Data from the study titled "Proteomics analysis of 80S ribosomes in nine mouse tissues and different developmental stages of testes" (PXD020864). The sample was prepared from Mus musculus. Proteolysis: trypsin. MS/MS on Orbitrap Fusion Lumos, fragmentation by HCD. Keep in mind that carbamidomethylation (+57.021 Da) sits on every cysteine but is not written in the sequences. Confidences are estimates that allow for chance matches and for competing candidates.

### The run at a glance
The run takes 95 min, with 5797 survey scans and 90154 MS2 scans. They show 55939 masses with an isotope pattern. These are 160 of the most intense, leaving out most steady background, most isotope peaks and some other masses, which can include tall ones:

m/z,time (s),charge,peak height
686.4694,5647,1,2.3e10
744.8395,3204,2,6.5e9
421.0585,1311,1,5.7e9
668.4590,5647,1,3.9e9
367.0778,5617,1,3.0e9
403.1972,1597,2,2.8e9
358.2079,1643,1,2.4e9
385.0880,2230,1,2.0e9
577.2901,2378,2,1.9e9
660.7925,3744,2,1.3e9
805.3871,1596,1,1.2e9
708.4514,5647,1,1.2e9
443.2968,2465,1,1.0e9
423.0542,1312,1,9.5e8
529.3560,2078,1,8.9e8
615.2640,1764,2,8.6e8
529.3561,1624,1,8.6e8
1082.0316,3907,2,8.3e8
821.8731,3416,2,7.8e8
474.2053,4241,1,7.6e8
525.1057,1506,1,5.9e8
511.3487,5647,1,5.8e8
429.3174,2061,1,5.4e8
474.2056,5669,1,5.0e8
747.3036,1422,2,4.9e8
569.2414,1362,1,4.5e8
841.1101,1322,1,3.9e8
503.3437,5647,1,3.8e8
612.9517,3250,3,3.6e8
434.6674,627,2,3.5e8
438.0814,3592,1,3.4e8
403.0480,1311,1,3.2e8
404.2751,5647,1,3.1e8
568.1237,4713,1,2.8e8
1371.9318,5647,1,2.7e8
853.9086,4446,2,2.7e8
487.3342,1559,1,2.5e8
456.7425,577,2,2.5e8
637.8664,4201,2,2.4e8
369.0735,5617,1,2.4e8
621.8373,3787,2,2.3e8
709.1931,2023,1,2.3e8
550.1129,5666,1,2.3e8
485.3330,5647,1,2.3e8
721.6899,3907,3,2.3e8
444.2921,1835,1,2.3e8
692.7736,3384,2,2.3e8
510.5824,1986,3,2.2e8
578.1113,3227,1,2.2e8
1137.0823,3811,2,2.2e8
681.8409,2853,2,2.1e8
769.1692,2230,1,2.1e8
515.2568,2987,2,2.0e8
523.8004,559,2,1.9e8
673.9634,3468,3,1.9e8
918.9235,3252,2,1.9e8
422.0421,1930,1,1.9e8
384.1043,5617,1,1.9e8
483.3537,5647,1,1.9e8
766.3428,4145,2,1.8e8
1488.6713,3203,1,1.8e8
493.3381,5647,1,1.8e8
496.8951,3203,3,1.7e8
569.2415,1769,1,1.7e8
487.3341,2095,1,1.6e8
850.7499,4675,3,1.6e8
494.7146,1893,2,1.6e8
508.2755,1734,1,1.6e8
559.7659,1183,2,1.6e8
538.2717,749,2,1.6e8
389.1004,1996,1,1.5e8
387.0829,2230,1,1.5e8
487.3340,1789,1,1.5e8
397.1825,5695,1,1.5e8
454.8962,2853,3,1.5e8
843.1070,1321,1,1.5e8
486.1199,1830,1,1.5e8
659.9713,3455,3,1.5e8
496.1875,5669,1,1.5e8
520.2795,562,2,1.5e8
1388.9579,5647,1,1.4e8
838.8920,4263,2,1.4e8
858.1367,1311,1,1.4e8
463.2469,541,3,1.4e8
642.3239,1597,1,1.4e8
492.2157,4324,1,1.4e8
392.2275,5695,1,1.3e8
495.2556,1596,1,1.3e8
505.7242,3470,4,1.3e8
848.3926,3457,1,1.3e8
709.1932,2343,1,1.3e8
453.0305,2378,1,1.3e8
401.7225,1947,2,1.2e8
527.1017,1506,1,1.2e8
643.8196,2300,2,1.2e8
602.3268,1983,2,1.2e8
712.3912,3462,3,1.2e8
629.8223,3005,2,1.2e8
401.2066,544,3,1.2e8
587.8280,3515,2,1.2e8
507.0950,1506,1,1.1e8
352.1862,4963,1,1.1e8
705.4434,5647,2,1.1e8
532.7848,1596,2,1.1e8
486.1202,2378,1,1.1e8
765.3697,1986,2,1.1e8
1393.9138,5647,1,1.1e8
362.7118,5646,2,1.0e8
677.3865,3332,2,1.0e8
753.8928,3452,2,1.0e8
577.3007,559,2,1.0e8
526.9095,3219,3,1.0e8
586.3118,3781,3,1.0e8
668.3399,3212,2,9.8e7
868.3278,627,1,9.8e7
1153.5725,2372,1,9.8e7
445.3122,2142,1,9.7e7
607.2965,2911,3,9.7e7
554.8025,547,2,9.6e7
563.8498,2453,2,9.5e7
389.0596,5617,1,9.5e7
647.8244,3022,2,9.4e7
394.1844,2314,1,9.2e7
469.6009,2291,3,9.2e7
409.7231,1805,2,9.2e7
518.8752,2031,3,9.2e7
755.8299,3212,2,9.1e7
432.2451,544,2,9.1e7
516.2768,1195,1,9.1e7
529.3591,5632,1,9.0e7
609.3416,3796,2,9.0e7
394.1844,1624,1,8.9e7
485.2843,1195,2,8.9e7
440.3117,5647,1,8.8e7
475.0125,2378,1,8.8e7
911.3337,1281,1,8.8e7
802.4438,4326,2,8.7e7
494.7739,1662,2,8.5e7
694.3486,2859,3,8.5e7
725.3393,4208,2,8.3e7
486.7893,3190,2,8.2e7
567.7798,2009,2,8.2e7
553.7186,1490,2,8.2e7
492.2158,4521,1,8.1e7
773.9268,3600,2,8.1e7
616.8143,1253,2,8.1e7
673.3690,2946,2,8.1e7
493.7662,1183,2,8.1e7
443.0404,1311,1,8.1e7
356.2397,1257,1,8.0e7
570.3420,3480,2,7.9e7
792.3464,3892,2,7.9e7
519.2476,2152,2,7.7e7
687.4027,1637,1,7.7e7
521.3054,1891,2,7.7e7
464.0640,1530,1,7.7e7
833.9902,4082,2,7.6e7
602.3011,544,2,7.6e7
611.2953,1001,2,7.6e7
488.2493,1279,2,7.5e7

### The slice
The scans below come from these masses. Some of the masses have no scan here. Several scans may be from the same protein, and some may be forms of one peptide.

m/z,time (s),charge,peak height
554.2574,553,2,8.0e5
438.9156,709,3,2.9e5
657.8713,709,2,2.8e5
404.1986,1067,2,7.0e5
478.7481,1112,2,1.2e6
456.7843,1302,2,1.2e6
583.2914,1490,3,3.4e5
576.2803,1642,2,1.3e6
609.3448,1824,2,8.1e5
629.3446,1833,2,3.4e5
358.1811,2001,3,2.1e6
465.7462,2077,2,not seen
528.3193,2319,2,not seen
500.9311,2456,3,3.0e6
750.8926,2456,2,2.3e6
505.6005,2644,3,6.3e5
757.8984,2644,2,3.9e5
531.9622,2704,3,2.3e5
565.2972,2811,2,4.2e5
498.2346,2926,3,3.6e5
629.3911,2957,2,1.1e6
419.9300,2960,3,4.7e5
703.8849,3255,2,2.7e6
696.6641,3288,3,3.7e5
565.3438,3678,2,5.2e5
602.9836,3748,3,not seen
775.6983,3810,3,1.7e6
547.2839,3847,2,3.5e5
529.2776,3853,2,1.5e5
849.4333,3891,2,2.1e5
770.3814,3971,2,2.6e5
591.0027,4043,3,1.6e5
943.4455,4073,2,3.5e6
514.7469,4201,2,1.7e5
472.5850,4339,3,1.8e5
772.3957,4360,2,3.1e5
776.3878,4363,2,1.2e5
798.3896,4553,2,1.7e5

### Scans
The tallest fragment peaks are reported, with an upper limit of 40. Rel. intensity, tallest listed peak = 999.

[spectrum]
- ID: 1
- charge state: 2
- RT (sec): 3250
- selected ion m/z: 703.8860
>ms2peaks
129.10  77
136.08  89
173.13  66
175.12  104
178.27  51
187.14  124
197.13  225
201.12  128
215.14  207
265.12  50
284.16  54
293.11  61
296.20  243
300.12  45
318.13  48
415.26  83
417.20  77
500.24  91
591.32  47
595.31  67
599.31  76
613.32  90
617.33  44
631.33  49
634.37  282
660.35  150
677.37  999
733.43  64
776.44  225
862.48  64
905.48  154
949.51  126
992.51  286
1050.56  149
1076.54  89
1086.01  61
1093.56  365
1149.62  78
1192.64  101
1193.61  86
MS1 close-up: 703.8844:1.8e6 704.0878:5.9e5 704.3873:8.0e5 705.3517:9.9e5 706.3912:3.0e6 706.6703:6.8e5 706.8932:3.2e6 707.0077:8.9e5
Fragment assignments: 173.13: internal-TV-CO, 175.12: y1, 187.14: a2, 197.13: b2-H2O, 201.12: internal-TV, 215.14: b2, 296.20: b3-H2O, 300.12: internal-TSE-H2O, 318.13: internal-TSE, 415.26: b4, 417.20: internal-VTSE, 613.32: b6-H2O, 631.33: b6, 660.35: y5-NH3, 677.37: y5, 776.44: y6, 905.48: y7, 992.51: y8, 1076.54: y9-NH3, 1093.56: y9, 1192.64: y10
Hits: {"ITVTSEVPFSK(carb)R": "90%"}

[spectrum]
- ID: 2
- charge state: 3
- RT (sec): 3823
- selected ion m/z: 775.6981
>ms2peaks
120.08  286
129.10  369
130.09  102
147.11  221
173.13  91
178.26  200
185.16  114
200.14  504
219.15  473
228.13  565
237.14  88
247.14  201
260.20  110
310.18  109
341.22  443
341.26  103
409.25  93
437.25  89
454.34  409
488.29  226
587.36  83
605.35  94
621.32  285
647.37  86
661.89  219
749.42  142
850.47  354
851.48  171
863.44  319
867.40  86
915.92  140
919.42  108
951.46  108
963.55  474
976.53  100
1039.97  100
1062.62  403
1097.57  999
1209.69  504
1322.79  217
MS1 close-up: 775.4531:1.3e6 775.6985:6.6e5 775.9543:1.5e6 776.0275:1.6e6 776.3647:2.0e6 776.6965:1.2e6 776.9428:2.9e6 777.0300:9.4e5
Fragment assignments: 120.08: imm. F, 129.10: y1-H2O, 130.09: y1-NH3, 147.11: y1, 219.15: a2, 247.14: b2, 647.37: y6, 863.44: y8, 867.40: y15^2, 915.92: y16^2, 976.53: y9, 1039.97: y18^2
Hits: {"FVFTPHMEAECLSESTALQK": "90%"}
Likely also present: NILFVITKPDVYK [z=2] - 228.13: b2, 310.18: y2, 341.22: b3, 488.29: b4, 587.36: b5, 621.32: y5, 749.42: y6, 850.47: y7, 963.55: y8, 1062.62: y9, 1209.69: y10

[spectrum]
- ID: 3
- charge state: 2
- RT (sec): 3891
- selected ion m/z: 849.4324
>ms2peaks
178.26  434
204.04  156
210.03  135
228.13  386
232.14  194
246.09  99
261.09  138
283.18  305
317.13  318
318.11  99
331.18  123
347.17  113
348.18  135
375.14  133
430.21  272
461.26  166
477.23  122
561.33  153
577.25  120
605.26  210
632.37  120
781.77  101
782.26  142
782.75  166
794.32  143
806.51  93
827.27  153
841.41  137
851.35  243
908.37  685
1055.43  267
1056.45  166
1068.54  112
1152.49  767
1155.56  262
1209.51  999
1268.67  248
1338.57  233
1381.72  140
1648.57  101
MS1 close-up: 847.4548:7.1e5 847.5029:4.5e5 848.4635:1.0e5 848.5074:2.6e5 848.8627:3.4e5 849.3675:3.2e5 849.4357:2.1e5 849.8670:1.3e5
Fragment assignments: 204.04: b1, 317.13: b2, 430.21: b3, 841.41: y8, 1068.54: y10, 1155.56: y11, 1268.67: y12, 1381.72: y13
Hits: {"(carb)-CILLSNLSNTSHAPK": "35%"}

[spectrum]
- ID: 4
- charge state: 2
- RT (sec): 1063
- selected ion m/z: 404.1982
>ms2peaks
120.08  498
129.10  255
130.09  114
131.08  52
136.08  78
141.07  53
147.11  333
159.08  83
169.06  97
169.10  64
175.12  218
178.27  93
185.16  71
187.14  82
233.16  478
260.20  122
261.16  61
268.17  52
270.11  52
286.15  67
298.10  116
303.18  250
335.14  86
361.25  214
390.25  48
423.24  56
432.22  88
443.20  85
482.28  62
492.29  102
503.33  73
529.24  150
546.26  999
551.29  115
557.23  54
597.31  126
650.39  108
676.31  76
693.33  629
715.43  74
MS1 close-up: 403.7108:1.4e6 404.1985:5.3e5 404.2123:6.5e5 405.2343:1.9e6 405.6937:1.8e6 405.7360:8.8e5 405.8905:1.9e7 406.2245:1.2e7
Fragment assignments: 129.10: y1-H2O, 130.09: y1-NH3, 147.11: y1, 159.08: a2, 169.06: b2-H2O, 260.20: y2, 298.10: b3-H2O, 361.25: y3, 492.29: y4
Hits: {"EGEMTLK": "99%"}

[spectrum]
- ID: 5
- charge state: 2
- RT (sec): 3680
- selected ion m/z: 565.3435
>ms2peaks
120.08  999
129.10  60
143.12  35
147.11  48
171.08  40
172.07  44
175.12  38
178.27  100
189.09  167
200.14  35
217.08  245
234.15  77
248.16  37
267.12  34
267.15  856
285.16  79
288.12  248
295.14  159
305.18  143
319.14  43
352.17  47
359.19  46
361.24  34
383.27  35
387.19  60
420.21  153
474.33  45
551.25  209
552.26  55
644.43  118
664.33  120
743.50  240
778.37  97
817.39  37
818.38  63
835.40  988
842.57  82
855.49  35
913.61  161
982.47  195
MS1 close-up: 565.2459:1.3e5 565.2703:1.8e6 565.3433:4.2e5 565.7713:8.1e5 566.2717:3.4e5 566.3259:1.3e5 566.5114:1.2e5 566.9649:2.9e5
Fragment assignments: 129.10: y1-H2O, 147.11: y1, 189.09: a2, 217.08: b2, 248.16: y2, 288.12: b3, 359.19: a4, 361.24: y3, 383.27: internal-VAVL, 387.19: b4, 474.33: y4, 644.43: y6, 743.50: y7, 842.57: y8, 913.61: y9
Hits: {"SEAVVAVLLTK": "99%"}
Likely also present: FFGNLMDASK [z=2] - 234.15: y2, 295.14: b2, 305.18: y3, 352.17: b3, 420.21: y4, 551.25: y5, 664.33: y6, 778.37: y7, 835.40: y8, 982.47: y9

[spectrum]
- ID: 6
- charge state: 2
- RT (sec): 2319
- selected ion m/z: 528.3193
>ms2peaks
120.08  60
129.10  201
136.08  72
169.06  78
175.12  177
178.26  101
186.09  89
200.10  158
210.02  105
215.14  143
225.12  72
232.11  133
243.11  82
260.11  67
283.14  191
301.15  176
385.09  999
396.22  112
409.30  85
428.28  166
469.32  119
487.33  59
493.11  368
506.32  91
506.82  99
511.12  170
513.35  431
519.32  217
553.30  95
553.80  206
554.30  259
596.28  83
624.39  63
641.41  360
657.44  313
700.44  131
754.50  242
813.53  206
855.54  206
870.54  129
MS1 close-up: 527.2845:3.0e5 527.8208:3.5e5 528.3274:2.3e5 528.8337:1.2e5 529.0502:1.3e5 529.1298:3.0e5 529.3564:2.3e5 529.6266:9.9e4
Fragment assignments: 169.06: b2-NH3, 175.12: y1, 186.09: b2, 243.11: b3, 700.44: y6, 813.53: y7, 870.54: y8
Hits: {"GQGIAK(carb)ALVR": "35%"}

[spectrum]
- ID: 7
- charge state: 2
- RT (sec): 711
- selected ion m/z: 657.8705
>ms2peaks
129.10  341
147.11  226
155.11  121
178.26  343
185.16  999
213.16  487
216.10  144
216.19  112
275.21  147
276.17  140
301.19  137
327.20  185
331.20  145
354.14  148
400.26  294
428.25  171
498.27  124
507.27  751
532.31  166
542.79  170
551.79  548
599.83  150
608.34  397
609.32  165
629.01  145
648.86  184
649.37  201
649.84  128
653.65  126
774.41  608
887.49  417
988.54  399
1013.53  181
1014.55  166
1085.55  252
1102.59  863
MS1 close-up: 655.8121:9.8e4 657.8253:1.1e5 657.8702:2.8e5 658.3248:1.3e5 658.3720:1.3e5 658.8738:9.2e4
Fragment assignments: 129.10: y1-H2O, 147.11: y1, 185.16: a2, 213.16: b2, 216.10: internal-NT, 275.21: y2, 327.20: b3, 428.25: b4, 532.31: y4, 542.79: y9-H2O^2, 551.79: y9^2, 599.83: y10-NH3^2, 608.34: y10^2, 648.86: prec-H2O^2, 649.37: prec-NH3^2, 774.41: y6, 887.49: y7, 988.54: y8, 1085.55: y9-NH3, 1102.59: y9
Hits: {"VLNTLNQQEKK": "99%"}

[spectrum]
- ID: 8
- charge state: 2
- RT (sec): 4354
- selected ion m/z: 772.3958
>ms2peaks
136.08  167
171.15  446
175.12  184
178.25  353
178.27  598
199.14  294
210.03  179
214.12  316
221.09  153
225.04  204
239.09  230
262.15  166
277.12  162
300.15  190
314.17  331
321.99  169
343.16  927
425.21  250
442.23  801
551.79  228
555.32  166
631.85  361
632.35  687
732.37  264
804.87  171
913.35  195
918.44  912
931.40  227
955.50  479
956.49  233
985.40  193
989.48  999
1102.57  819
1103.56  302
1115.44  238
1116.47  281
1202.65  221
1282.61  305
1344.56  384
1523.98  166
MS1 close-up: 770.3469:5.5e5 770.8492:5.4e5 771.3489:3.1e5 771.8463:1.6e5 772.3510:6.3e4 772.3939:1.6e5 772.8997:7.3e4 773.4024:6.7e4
Fragment assignments: 136.08: imm. Y, 175.12: y1, 214.12: b2, 262.15: y2, 343.16: b3, 442.23: b4, 551.79: y10^2, 555.32: b5, 732.37: y6, 918.44: y8, 989.48: y9, 1102.57: y10
Hits: {"(carb)-VAEVLAGEGHLYSR": "85%"}

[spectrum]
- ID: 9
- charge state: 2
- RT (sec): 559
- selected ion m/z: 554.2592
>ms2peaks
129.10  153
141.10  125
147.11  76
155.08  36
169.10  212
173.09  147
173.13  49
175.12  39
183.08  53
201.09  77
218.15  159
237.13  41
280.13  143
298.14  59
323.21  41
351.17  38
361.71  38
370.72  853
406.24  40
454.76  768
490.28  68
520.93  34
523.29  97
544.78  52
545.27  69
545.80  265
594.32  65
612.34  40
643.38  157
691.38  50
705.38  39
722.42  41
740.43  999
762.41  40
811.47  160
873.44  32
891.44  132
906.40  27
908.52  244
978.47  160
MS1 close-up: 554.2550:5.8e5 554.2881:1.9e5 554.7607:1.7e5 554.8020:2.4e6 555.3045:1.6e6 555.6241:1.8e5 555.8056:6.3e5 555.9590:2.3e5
Fragment assignments: 129.10: y1-H2O, 147.11: y1, 873.44: y9-H2O, 891.44: y9
Hits: {"TDSATDTTAPK": "50%", "EACFAVEGPK": "5%"}
The fragments do not clearly separate these candidates.
Likely also present: EAPAPPKAEAK [z=2] - 201.09: b2, 218.15: y2, 298.14: b3, 643.38: y6, 691.38: b7, 740.43: y7, 762.41: b8, 811.47: y8, 908.52: y9

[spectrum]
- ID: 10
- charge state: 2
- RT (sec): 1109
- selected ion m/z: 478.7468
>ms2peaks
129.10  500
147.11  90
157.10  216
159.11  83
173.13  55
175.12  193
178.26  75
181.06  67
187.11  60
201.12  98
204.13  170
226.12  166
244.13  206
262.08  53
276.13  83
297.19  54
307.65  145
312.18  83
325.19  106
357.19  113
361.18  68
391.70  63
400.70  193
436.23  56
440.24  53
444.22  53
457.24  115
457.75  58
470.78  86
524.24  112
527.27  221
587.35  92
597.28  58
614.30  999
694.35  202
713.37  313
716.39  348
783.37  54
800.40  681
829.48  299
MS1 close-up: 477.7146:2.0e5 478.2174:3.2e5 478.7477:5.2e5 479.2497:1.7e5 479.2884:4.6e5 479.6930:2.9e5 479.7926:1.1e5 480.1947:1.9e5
Fragment assignments: 129.10: a1, 157.10: b1, 159.11: internal-SV-CO, 175.12: y1, 187.11: internal-SV, 226.12: b2-H2O, 244.13: b2, 307.65: y5^2, 312.18: y2, 325.19: b3-H2O, 357.19: y6^2, 400.70: y7^2, 440.24: y3, 527.27: y4, 597.28: y5-NH3, 614.30: y5, 713.37: y6, 783.37: y7-NH3, 800.40: y7
Hits: {"(carb)-LSVSSQHR": "85%"}

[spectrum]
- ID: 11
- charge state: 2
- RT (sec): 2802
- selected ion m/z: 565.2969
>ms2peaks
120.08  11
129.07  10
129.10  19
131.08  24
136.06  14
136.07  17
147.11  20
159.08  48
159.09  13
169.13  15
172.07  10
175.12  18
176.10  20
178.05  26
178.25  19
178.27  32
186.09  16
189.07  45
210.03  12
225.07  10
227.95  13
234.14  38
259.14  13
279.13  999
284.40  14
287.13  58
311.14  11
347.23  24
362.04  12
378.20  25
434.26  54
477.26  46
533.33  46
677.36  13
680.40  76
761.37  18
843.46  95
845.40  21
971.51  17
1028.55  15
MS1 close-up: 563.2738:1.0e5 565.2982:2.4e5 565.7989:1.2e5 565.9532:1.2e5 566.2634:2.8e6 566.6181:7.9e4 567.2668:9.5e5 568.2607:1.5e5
Fragment assignments: 120.08: imm. F, 129.10: y1-H2O, 131.08: a2, 136.07: imm. Y, 147.11: y1, 159.08: b2, 234.14: y2, 259.14: a3, 287.13: b3, 347.23: y3, 434.26: y4, 477.26: y8-H2O^2, 533.33: y5, 680.40: y6, 843.46: y7, 971.51: y8
Hits: {"TGQYFVSISK": "99%"}

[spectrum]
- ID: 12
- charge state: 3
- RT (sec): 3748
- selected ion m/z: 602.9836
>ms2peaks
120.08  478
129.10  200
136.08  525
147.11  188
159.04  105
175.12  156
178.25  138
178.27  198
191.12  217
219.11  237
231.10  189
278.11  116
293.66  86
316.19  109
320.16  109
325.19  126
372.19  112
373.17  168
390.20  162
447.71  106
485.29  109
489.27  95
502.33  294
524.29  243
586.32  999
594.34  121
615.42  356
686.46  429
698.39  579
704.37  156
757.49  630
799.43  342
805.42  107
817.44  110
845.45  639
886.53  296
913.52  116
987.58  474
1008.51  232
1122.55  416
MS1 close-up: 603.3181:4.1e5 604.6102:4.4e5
Fragment assignments: 120.08: b2-NH3^2, 129.10: y1-H2O, 136.08: imm. Y, 147.11: y1, 278.11: internal-YN, 293.66: y5^2, 325.19: internal-PVQ, 372.19: y3-H2O, 373.17: y3-NH3, 390.20: y3, 489.27: y4, 586.32: y5, 698.39: b6, 799.43: y7, 845.45: b7, 1008.51: b8, 1122.55: b9
Hits: {"VRDVLDFYNVPVQDK": "99%"}
Likely also present: FATEAAITILR [z=2] - 175.12: y1, 219.11: b2, 320.16: b3, 502.33: y4, 615.42: y5, 757.49: y7, 886.53: y8, 987.58: y9

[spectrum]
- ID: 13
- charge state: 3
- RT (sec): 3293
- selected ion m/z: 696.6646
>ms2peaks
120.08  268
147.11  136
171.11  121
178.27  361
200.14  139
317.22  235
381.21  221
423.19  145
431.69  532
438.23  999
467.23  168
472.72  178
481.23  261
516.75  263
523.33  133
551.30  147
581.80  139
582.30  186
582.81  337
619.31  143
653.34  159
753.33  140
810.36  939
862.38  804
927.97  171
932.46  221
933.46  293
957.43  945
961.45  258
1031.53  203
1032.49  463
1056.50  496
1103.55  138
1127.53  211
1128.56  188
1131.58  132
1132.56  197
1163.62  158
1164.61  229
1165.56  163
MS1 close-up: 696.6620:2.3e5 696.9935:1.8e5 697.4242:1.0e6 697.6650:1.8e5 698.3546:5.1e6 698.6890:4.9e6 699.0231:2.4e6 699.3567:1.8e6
Fragment assignments: 120.08: imm. F, 147.11: y1, 171.11: internal-VA, 423.19: b7-NH3^2, 431.69: b7^2, 472.72: b8-NH3^2, 481.23: b8^2, 516.75: b9^2, 753.33: y6, 810.36: y7, 862.38: b7, 933.46: a8, 957.43: y8, 961.45: b8, 1032.49: b9, 1056.50: y9, 1127.53: y10
Hits: {"QNRYDGQVAVFGSDFQEK": "90%"}

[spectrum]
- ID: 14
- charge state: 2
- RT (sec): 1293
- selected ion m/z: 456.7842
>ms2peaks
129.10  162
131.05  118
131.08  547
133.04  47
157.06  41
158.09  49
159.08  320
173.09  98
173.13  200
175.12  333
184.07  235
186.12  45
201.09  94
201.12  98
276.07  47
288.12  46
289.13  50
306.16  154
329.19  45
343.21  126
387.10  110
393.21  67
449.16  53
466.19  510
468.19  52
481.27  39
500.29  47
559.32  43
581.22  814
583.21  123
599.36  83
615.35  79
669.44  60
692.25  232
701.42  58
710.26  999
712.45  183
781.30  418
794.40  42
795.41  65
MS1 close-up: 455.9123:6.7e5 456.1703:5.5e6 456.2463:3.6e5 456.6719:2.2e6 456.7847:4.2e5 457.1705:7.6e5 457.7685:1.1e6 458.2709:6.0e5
Fragment assignments: 158.09: y1-NH3, 173.13: a2, 175.12: y1, 201.12: b2, 329.19: y3, 500.29: y4, 599.36: y5, 712.45: y6
Hits: {"TVIVK(carb)GPR": "40%"}

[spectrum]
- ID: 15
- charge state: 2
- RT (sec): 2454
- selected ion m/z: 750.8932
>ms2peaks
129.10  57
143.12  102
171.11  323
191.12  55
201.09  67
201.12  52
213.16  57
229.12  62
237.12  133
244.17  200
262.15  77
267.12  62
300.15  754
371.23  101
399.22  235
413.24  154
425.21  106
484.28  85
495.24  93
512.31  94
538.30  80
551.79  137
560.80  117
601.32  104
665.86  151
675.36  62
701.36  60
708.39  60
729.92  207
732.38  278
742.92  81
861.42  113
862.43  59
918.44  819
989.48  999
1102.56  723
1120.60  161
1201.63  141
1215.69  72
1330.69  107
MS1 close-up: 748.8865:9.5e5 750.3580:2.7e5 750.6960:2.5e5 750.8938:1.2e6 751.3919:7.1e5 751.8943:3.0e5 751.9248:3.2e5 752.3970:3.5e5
Relative to scan 8, the neutral mass is about 43.01 Da lighter. Recurring here: scan 8's y2, y6, y8, y9, y10 and y10^2. Moved by the same mass: that scan's b2 to 171.11, b3 to 300.15, b4 to 399.22, b5 to 512.31.
Fragment assignments: 143.12: a2, 171.11: b2, 201.09: internal-AE, 201.12: internal-EV-CO, 213.16: internal-VL, 229.12: internal-EV, 262.15: y2, 300.15: b3, 399.22: b4, 413.24: internal-AEVL, 425.21: y3, 495.24: y9^2, 512.31: b5, 538.30: y4, 551.79: y10^2, 601.32: y11^2, 675.36: y5, 701.36: y13^2, 732.38: y6, 861.42: y7, 918.44: y8, 989.48: y9, 1102.56: y10, 1201.63: y11
Hits: {"VAEVLAGEGHLYSR": "99%"}

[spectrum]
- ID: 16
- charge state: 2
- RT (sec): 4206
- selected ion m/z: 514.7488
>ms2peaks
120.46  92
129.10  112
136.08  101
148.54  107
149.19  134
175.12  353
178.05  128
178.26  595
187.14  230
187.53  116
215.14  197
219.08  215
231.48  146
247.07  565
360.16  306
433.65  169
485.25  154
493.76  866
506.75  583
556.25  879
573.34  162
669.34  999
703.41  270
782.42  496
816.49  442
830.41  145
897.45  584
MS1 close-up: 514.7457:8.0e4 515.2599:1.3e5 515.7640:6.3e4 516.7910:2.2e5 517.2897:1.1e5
Fragment assignments: 136.08: imm. Y, 175.12: y1, 219.08: a2, 247.07: b2, 360.16: b3, 669.34: y5, 782.42: y6, 897.45: y7
Hits: {"MDILSYMR": "99%"}

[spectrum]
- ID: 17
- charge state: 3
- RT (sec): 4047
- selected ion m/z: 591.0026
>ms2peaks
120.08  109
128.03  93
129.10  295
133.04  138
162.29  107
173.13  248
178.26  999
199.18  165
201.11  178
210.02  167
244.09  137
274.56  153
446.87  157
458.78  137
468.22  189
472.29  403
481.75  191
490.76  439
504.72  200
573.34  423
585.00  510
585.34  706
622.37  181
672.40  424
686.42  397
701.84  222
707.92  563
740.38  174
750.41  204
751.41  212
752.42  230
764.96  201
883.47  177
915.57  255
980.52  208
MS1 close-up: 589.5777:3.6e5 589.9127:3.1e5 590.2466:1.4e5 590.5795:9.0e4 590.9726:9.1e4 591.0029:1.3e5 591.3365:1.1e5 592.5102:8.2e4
Fragment assignments: 244.09: b2, 472.29: y4, 573.34: y5, 585.00: prec-H2O^3, 585.34: prec-NH3^3, 672.40: y12^2, 686.42: y6, 707.92: y13^2, 915.57: y8
Hits: {"QDLATLDVTKLTPLSR": "90%"}

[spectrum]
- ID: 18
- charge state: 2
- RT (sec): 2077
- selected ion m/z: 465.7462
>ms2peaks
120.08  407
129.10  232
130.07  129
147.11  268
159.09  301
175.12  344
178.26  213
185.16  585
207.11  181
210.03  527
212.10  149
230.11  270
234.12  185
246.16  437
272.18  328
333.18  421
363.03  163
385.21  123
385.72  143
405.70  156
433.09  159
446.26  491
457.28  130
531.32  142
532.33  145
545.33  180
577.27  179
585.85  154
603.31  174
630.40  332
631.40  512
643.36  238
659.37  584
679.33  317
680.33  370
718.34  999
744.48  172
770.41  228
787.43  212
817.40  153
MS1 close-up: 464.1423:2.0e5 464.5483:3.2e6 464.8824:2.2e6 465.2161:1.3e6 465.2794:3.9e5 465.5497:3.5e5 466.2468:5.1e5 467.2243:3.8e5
Fragment assignments: 175.12: y1, 185.16: a2, 246.16: y2, 603.31: y5, 718.34: y6, 817.40: y7
Hits: {"LVDIEDAR": "99%"}

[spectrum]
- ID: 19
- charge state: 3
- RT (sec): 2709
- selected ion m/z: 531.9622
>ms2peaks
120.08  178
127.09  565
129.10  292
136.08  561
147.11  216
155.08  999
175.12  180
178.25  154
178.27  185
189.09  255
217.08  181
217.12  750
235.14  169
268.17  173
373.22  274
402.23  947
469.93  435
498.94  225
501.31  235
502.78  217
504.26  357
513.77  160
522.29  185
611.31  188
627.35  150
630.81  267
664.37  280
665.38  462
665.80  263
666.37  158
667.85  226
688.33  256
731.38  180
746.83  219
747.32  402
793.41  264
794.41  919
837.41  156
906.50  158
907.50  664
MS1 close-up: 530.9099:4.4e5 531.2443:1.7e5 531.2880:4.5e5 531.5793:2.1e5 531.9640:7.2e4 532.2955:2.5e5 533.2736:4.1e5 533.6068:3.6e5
Fragment assignments: 129.10: y1-H2O, 136.08: imm. Y, 147.11: y1, 469.93: y12^3, 498.94: y13^3, 522.29: y9^2, 611.31: b11^2, 627.35: y11-NH3^2, 667.85: b12^2
Hits: {"VSHQVAYGLHELLK": "90%"}
Likely also present: GPLEYVPSAK [z=2] - 155.08: b2, 268.17: b3, 402.23: y4, 501.31: y5, 664.37: y6, 793.41: y7, 906.50: y8

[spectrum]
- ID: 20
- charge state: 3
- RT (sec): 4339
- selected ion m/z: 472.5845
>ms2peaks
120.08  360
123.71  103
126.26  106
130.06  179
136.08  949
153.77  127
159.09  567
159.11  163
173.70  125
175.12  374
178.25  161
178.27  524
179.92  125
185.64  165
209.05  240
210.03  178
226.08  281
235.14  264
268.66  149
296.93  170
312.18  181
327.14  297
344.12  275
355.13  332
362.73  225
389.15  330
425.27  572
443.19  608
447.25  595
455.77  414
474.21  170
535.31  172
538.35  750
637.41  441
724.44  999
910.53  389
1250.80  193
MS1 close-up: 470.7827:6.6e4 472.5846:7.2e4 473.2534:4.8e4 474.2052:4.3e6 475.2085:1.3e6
Fragment assignments: 136.08: imm. Y, 159.09: imm. W, 175.12: y1, 226.08: b2-H2O, 312.18: y2, 362.73: y6^2, 389.15: b3-H2O, 425.27: y3, 447.25: y7-NH3^2, 455.77: y7^2, 538.35: y4, 637.41: y5, 724.44: y6, 910.53: y7
Hits: {"ENYVWSVLLHR": "99%"}

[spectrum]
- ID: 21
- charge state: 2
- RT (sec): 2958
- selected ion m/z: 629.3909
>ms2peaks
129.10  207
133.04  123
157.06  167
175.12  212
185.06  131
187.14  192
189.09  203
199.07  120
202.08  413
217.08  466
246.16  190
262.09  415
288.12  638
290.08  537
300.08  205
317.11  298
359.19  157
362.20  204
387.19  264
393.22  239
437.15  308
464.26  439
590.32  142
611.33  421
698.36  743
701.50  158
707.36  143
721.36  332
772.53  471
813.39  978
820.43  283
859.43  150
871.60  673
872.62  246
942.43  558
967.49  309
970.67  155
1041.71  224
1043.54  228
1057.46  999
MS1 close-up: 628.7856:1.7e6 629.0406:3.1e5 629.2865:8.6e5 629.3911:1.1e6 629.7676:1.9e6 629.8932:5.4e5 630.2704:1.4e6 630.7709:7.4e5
Relative to scan 5, this peptide measures about 128.09 Da heavier. Shared peaks include that scan's b2, b3 and b4. Moved by the same mass: that scan's y6 to 772.53 (y7 here), y7 to 871.60 (y8 here), y8 to 970.67 (y9 here), y9 to 1041.71 (y10 here).
Fragment assignments: 129.10: y1-H2O, 189.09: a2, 199.07: b2-H2O, 217.08: b2, 288.12: b3, 359.19: a4, 387.19: b4, 701.50: y6, 772.53: y7, 871.60: y8, 970.67: y9, 1041.71: y10
Hits: {"SEAVVAVLLTKK": "90%"}
Likely also present: SNDEDSFAFAR [z=2] - 175.12: y1, 202.08: b2, 246.16: y2, 317.11: b3, 393.22: y3, 464.26: y4, 611.33: y5, 698.36: y6, 813.39: y7, 942.43: y8, 1057.46: y9

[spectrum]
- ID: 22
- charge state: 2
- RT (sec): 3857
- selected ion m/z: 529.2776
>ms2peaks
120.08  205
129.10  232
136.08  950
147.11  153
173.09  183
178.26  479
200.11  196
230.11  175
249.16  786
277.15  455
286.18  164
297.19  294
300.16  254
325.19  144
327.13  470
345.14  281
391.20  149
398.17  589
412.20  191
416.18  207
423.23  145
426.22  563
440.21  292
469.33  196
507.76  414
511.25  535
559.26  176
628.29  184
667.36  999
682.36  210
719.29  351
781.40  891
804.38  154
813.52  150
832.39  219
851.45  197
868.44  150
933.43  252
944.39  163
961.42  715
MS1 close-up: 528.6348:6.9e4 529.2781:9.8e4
Fragment assignments: 120.08: imm. F, 136.08: imm. Y, 249.16: a2, 277.15: b2, 325.19: internal-LNP, 391.20: b3, 423.23: y3, 667.36: y5, 781.40: y6
Hits: {"YLNPFFTR": "90%"}

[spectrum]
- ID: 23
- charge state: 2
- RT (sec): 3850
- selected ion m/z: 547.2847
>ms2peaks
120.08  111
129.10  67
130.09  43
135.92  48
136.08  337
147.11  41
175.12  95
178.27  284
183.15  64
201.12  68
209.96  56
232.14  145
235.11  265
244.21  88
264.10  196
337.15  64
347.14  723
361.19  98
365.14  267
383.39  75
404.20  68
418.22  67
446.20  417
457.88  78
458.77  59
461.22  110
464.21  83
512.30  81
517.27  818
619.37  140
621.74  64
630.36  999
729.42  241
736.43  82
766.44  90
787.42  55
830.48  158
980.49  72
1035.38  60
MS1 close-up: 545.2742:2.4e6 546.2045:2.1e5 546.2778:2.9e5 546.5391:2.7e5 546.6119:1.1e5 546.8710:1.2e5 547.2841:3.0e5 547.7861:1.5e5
Fragment assignments: 136.08: imm. Y, 175.12: y1, 201.12: internal-TV, 232.14: y2, 264.10: b2, 337.15: a3, 347.14: b3-H2O, 361.19: y3, 365.14: b3, 446.20: b4-H2O, 464.21: b4, 517.27: y5, 630.36: y6, 729.42: y7, 830.48: y8
Hits: {"(carb)-GYTVLGVEGR": "85%"}

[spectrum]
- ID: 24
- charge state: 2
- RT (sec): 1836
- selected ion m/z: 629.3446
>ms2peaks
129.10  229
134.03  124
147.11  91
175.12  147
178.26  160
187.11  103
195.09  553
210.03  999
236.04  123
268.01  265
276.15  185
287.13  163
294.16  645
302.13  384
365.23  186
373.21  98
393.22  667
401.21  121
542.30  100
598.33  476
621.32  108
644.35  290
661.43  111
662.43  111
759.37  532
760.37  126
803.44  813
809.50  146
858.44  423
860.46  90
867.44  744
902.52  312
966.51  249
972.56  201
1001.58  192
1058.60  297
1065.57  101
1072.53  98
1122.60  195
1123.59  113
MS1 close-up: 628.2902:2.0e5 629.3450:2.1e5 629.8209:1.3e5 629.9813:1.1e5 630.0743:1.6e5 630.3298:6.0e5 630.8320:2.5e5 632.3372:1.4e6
Against scan 11, this peptide measures about 128.10 Da heavier. The peaks in common include that scan's b3 and y1. Moved by the same mass: scan 11's y5 to 661.43 (y6 here).
Fragment assignments: 129.10: y1-H2O, 147.11: y1, 287.13: b3, 661.43: y6
Hits: {"TGQYFVSISKK": "90%"}
Likely also present: HGVVPLATYM(ox)R [z=2] - 175.12: y1, 195.09: b2, 294.16: b3, 393.22: b4, 867.44: y7, 966.51: y8, 1065.57: y9, 1122.60: y10

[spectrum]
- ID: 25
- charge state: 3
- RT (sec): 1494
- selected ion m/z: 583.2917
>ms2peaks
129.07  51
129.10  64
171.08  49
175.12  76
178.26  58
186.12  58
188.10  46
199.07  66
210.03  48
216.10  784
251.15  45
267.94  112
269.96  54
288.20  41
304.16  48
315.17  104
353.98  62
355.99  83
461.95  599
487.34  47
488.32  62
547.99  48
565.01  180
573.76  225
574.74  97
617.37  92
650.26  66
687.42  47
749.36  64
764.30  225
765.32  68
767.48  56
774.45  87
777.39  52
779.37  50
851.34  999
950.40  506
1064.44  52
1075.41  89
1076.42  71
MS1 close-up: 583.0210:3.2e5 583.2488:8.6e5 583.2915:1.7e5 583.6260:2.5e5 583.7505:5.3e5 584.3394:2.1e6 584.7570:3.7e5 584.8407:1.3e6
Fragment assignments: 129.10: y1-H2O, 251.15: b2, 487.34: y4, 687.42: y6, 749.36: y14^2, 774.45: y7
Hits: {"HLYEGSASESAEALRK": "90%"}

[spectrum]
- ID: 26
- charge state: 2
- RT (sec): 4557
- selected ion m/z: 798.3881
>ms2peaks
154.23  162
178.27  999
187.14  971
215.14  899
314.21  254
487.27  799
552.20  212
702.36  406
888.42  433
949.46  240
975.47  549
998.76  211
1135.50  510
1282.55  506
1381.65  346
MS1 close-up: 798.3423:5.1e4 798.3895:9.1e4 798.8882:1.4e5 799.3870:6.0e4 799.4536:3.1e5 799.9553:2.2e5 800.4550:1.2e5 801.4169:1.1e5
Fragment assignments: 187.14: a2, 215.14: b2, 314.21: b3, 487.27: y4, 702.36: y7, 888.42: y8, 975.47: y9, 1135.50: y10, 1282.55: y11, 1381.65: y12
Hits: {"TIVFCSWGGTPWGK": "99%"}

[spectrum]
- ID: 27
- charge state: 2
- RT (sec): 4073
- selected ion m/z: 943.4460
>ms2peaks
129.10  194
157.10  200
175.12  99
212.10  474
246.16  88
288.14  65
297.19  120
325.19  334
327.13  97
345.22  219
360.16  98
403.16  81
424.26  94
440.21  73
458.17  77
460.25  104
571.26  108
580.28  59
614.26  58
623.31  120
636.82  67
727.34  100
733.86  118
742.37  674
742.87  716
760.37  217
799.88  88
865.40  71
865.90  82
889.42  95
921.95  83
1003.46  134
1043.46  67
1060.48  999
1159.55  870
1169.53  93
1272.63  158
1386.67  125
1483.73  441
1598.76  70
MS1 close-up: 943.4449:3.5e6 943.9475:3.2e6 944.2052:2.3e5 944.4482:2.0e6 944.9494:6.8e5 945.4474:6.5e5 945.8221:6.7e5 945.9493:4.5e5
Fragment assignments: 129.10: a1, 157.10: b1, 175.12: y1, 212.10: internal-PN, 246.16: y2, 288.14: b2, 325.19: internal-PNI, 327.13: internal-DPN, 345.22: y3, 403.16: b3, 424.26: internal-PNIV, 440.21: internal-DPNI, 458.17: internal-MDPN, 460.25: y4, 580.28: y10^2, 614.26: b5, 623.31: y5, 636.82: y11^2, 727.34: b6, 733.86: y13-NH3^2, 742.37: y13^2, 742.87: y13^2 M+1, 760.37: y6, 799.88: y14^2, 865.40: y15^2, 865.90: y15^2 M+1, 889.42: y7, 1003.46: y8, 1043.46: y9-NH3, 1060.48: y9, 1159.55: y10, 1272.63: y11, 1386.67: y12, 1483.73: y13, 1598.76: y14
Hits: {"(carb)-IMDPNIVGNEHYDVAR": "85%"}

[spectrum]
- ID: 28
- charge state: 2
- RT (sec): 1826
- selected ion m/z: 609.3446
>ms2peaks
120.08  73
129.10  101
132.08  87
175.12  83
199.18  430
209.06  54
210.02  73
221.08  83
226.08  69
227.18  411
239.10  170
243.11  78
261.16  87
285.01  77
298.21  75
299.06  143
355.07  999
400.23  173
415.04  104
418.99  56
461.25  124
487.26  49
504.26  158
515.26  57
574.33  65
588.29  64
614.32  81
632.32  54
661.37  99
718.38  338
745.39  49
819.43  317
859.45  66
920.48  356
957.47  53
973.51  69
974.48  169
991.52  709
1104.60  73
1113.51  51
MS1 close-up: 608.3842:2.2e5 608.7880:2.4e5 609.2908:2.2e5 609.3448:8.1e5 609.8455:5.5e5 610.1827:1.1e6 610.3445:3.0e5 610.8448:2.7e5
Fragment assignments: 175.12: y1, 199.18: a2, 227.18: b2, 298.21: b3, 461.25: y4, 487.26: y10-H2O^2, 574.33: y5, 661.37: y6, 718.38: y7, 819.43: y8, 920.48: y9, 973.51: y10-H2O, 991.52: y10, 1104.60: y11
Hits: {"ILATTGSISAQR": "99%"}

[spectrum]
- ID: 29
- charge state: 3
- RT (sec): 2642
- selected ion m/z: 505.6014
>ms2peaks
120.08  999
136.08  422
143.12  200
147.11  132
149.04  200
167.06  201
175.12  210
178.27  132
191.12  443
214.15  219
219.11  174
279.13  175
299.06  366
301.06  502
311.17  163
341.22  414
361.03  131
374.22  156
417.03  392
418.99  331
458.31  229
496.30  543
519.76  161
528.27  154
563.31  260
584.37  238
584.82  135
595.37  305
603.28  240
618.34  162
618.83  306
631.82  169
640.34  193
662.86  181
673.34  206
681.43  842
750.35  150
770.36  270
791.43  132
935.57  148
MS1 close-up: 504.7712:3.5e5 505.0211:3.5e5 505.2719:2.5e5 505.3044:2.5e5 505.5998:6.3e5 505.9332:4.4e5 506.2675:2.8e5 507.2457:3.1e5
Fragment assignments: 120.08: imm. F, 175.12: y1, 191.12: a2, 219.11: b2, 458.31: y4, 519.76: y8-NH3^2, 528.27: y8^2, 584.82: y9^2, 595.37: y5, 640.34: y10-NH3^2
Hits: {"FAQLCEK(carb)HGILR": "85%"}

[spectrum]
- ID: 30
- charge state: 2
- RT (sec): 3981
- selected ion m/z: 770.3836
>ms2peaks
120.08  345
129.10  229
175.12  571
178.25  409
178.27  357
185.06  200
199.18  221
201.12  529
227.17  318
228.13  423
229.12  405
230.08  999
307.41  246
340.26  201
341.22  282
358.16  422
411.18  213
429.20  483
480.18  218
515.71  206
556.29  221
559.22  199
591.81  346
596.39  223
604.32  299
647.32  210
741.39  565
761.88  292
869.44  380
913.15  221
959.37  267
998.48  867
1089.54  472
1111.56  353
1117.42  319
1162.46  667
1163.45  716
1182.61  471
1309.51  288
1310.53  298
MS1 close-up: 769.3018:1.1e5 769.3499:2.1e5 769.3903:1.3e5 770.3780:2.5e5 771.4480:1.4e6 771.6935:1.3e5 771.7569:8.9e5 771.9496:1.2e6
Fragment assignments: 175.12: y1, 201.12: a2, 229.12: b2, 358.16: b3, 411.18: b4-H2O, 429.20: b4, 556.29: y9^2, 591.81: y10^2, 604.32: y5, 647.32: y11-H2O^2, 741.39: y6, 761.88: prec-NH3^2, 869.44: y7, 998.48: y8, 1111.56: y9, 1182.61: y10
Hits: {"DLEALEQHMNALR": "99%"}

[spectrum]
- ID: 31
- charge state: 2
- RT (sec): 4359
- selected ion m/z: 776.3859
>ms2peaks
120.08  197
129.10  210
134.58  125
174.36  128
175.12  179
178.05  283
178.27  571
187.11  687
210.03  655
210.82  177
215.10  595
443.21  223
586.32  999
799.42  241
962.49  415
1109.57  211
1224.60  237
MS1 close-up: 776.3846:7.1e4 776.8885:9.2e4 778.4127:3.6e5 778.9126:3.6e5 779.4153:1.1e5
Against scan 12, the neutral mass is about 255.17 Da lighter. Recurring here: scan 12's y5 and y7. Shifted by that mass: scan 12's b6 to 443.21 (b4 here).
Fragment assignments: 120.08: imm. F, 129.10: y1-H2O, 187.11: a2, 215.10: b2, 443.21: b4, 586.32: y5, 799.42: y7, 962.49: y8, 1109.57: y9, 1224.60: y10
Hits: {"DVLDFYNVPVQDK": "99%"}

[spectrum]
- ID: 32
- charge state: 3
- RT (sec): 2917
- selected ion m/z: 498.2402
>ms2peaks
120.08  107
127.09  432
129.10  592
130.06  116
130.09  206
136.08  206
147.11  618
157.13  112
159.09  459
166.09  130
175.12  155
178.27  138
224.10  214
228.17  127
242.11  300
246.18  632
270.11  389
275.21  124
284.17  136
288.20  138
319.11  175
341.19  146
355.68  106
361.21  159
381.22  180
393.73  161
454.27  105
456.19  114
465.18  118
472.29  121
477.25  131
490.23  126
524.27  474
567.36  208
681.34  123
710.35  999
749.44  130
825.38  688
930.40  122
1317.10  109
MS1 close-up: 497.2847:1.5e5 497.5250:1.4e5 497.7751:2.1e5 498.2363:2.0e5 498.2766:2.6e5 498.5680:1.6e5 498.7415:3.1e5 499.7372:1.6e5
Fragment assignments: none made
Hits: no peptide assigned

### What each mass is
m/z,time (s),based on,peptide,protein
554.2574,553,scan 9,TDSATDTTAPK (uncertain),"Fasn, if the peptide is right"
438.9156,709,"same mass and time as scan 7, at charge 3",VLNTLNQQEKK,Gbf1
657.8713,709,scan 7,VLNTLNQQEKK,Gbf1
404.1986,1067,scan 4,EGEMTLK,Psma4
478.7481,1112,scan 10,(carb)-LSVSSQHR,Nat8f2 (or a close relative)
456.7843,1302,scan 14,TVIVK(carb)GPR (only a guess),"Rpl9, if the peptide is right"
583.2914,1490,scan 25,HLYEGSASESAEALRK,Apol9b
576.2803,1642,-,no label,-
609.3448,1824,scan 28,ILATTGSISAQR,Apol9b
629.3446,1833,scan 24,TGQYFVSISKK,Nat8f2
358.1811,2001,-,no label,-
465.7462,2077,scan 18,LVDIEDAR,Slc9a8
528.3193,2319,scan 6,GQGIAK(carb)ALVR (only a guess),"Nat8f2 (or a close relative), if the peptide is right"
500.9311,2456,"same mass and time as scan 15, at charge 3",VAEVLAGEGHLYSR,Fasn
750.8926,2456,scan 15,VAEVLAGEGHLYSR,Fasn
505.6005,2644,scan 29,FAQLCEK(carb)HGILR,Mup1
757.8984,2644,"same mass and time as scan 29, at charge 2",FAQLCEK(carb)HGILR,Mup1
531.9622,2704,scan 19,VSHQVAYGLHELLK,Gbf1
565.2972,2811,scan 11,TGQYFVSISK,Nat8f2
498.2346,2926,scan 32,no label,-
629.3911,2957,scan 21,SEAVVAVLLTKK,Fasn
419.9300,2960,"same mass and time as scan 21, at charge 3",SEAVVAVLLTKK,Fasn
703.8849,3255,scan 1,ITVTSEVPFSK(carb)R,Rpl22
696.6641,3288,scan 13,QNRYDGQVAVFGSDFQEK,Uba1
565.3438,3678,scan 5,SEAVVAVLLTK,Fasn
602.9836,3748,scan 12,VRDVLDFYNVPVQDK,Mrpl50
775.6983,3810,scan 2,FVFTPHMEAECLSESTALQK,Fasn
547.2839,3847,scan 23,(carb)-GYTVLGVEGR,Fasn
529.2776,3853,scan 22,YLNPFFTR,Slc9a8
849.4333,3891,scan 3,(carb)-CILLSNLSNTSHAPK (only a guess),"Fasn, if the peptide is right"
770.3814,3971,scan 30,DLEALEQHMNALR,Apol9b
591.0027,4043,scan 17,QDLATLDVTKLTPLSR,Eif2s3y
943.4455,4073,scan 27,(carb)-IMDPNIVGNEHYDVAR,Atp5f1b
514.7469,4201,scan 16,MDILSYMR,Gpx3
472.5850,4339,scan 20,ENYVWSVLLHR,Gbf1
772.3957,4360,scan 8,(carb)-VAEVLAGEGHLYSR,Fasn
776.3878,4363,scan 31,DVLDFYNVPVQDK,Mrpl50
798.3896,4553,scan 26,TIVFCSWGGTPWGK,Naaladl2

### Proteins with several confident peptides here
- Scans 2, 5, 8, 15, 21 and 23: 5 peptides of Fatty acid synthase (Fasn, P19096). These scans cover residues 225-236, 469-478, 1118-1137 and 1237-1250 of its 2504 residues. Scans 3 and 9 may belong here too.
- Scans 7, 19 and 20: 3 peptides of Golgi-specific brefeldin A-resistance guanine nucleotide exchange factor 1 (Gbf1, Q6DFZ1). These scans cover residues 596-606, 896-906 and 1238-1251 of its 1861 residues.
- Scans 10, 11 and 24: 3 peptides of N-acetyltransferase family 8 member 2 (Nat8f2, Q8CHQ9). These scans cover residues 141-148 and 195-205 of its 238 residues. 1 of the peptides could also come from a close relative. Scan 6 may belong here too.
- Scans 12 and 31: 2 peptides of Large ribosomal subunit protein mL50 (Mrpl50, Q8VDT9). These scans cover residues 124-138 of its 159 residues.
- Scans 18 and 22: 2 peptides of Sodium/hydrogen exchanger 8 (Slc9a8, Q8R4D1). These scans cover residues 468-475 and 529-536 of its 576 residues.
- Scans 25, 28 and 30: 3 peptides of Apolipoprotein L 9b (Apol9b, Q8C7I4). These scans cover residues 195-207, 221-232 and 276-291 of its 310 residues.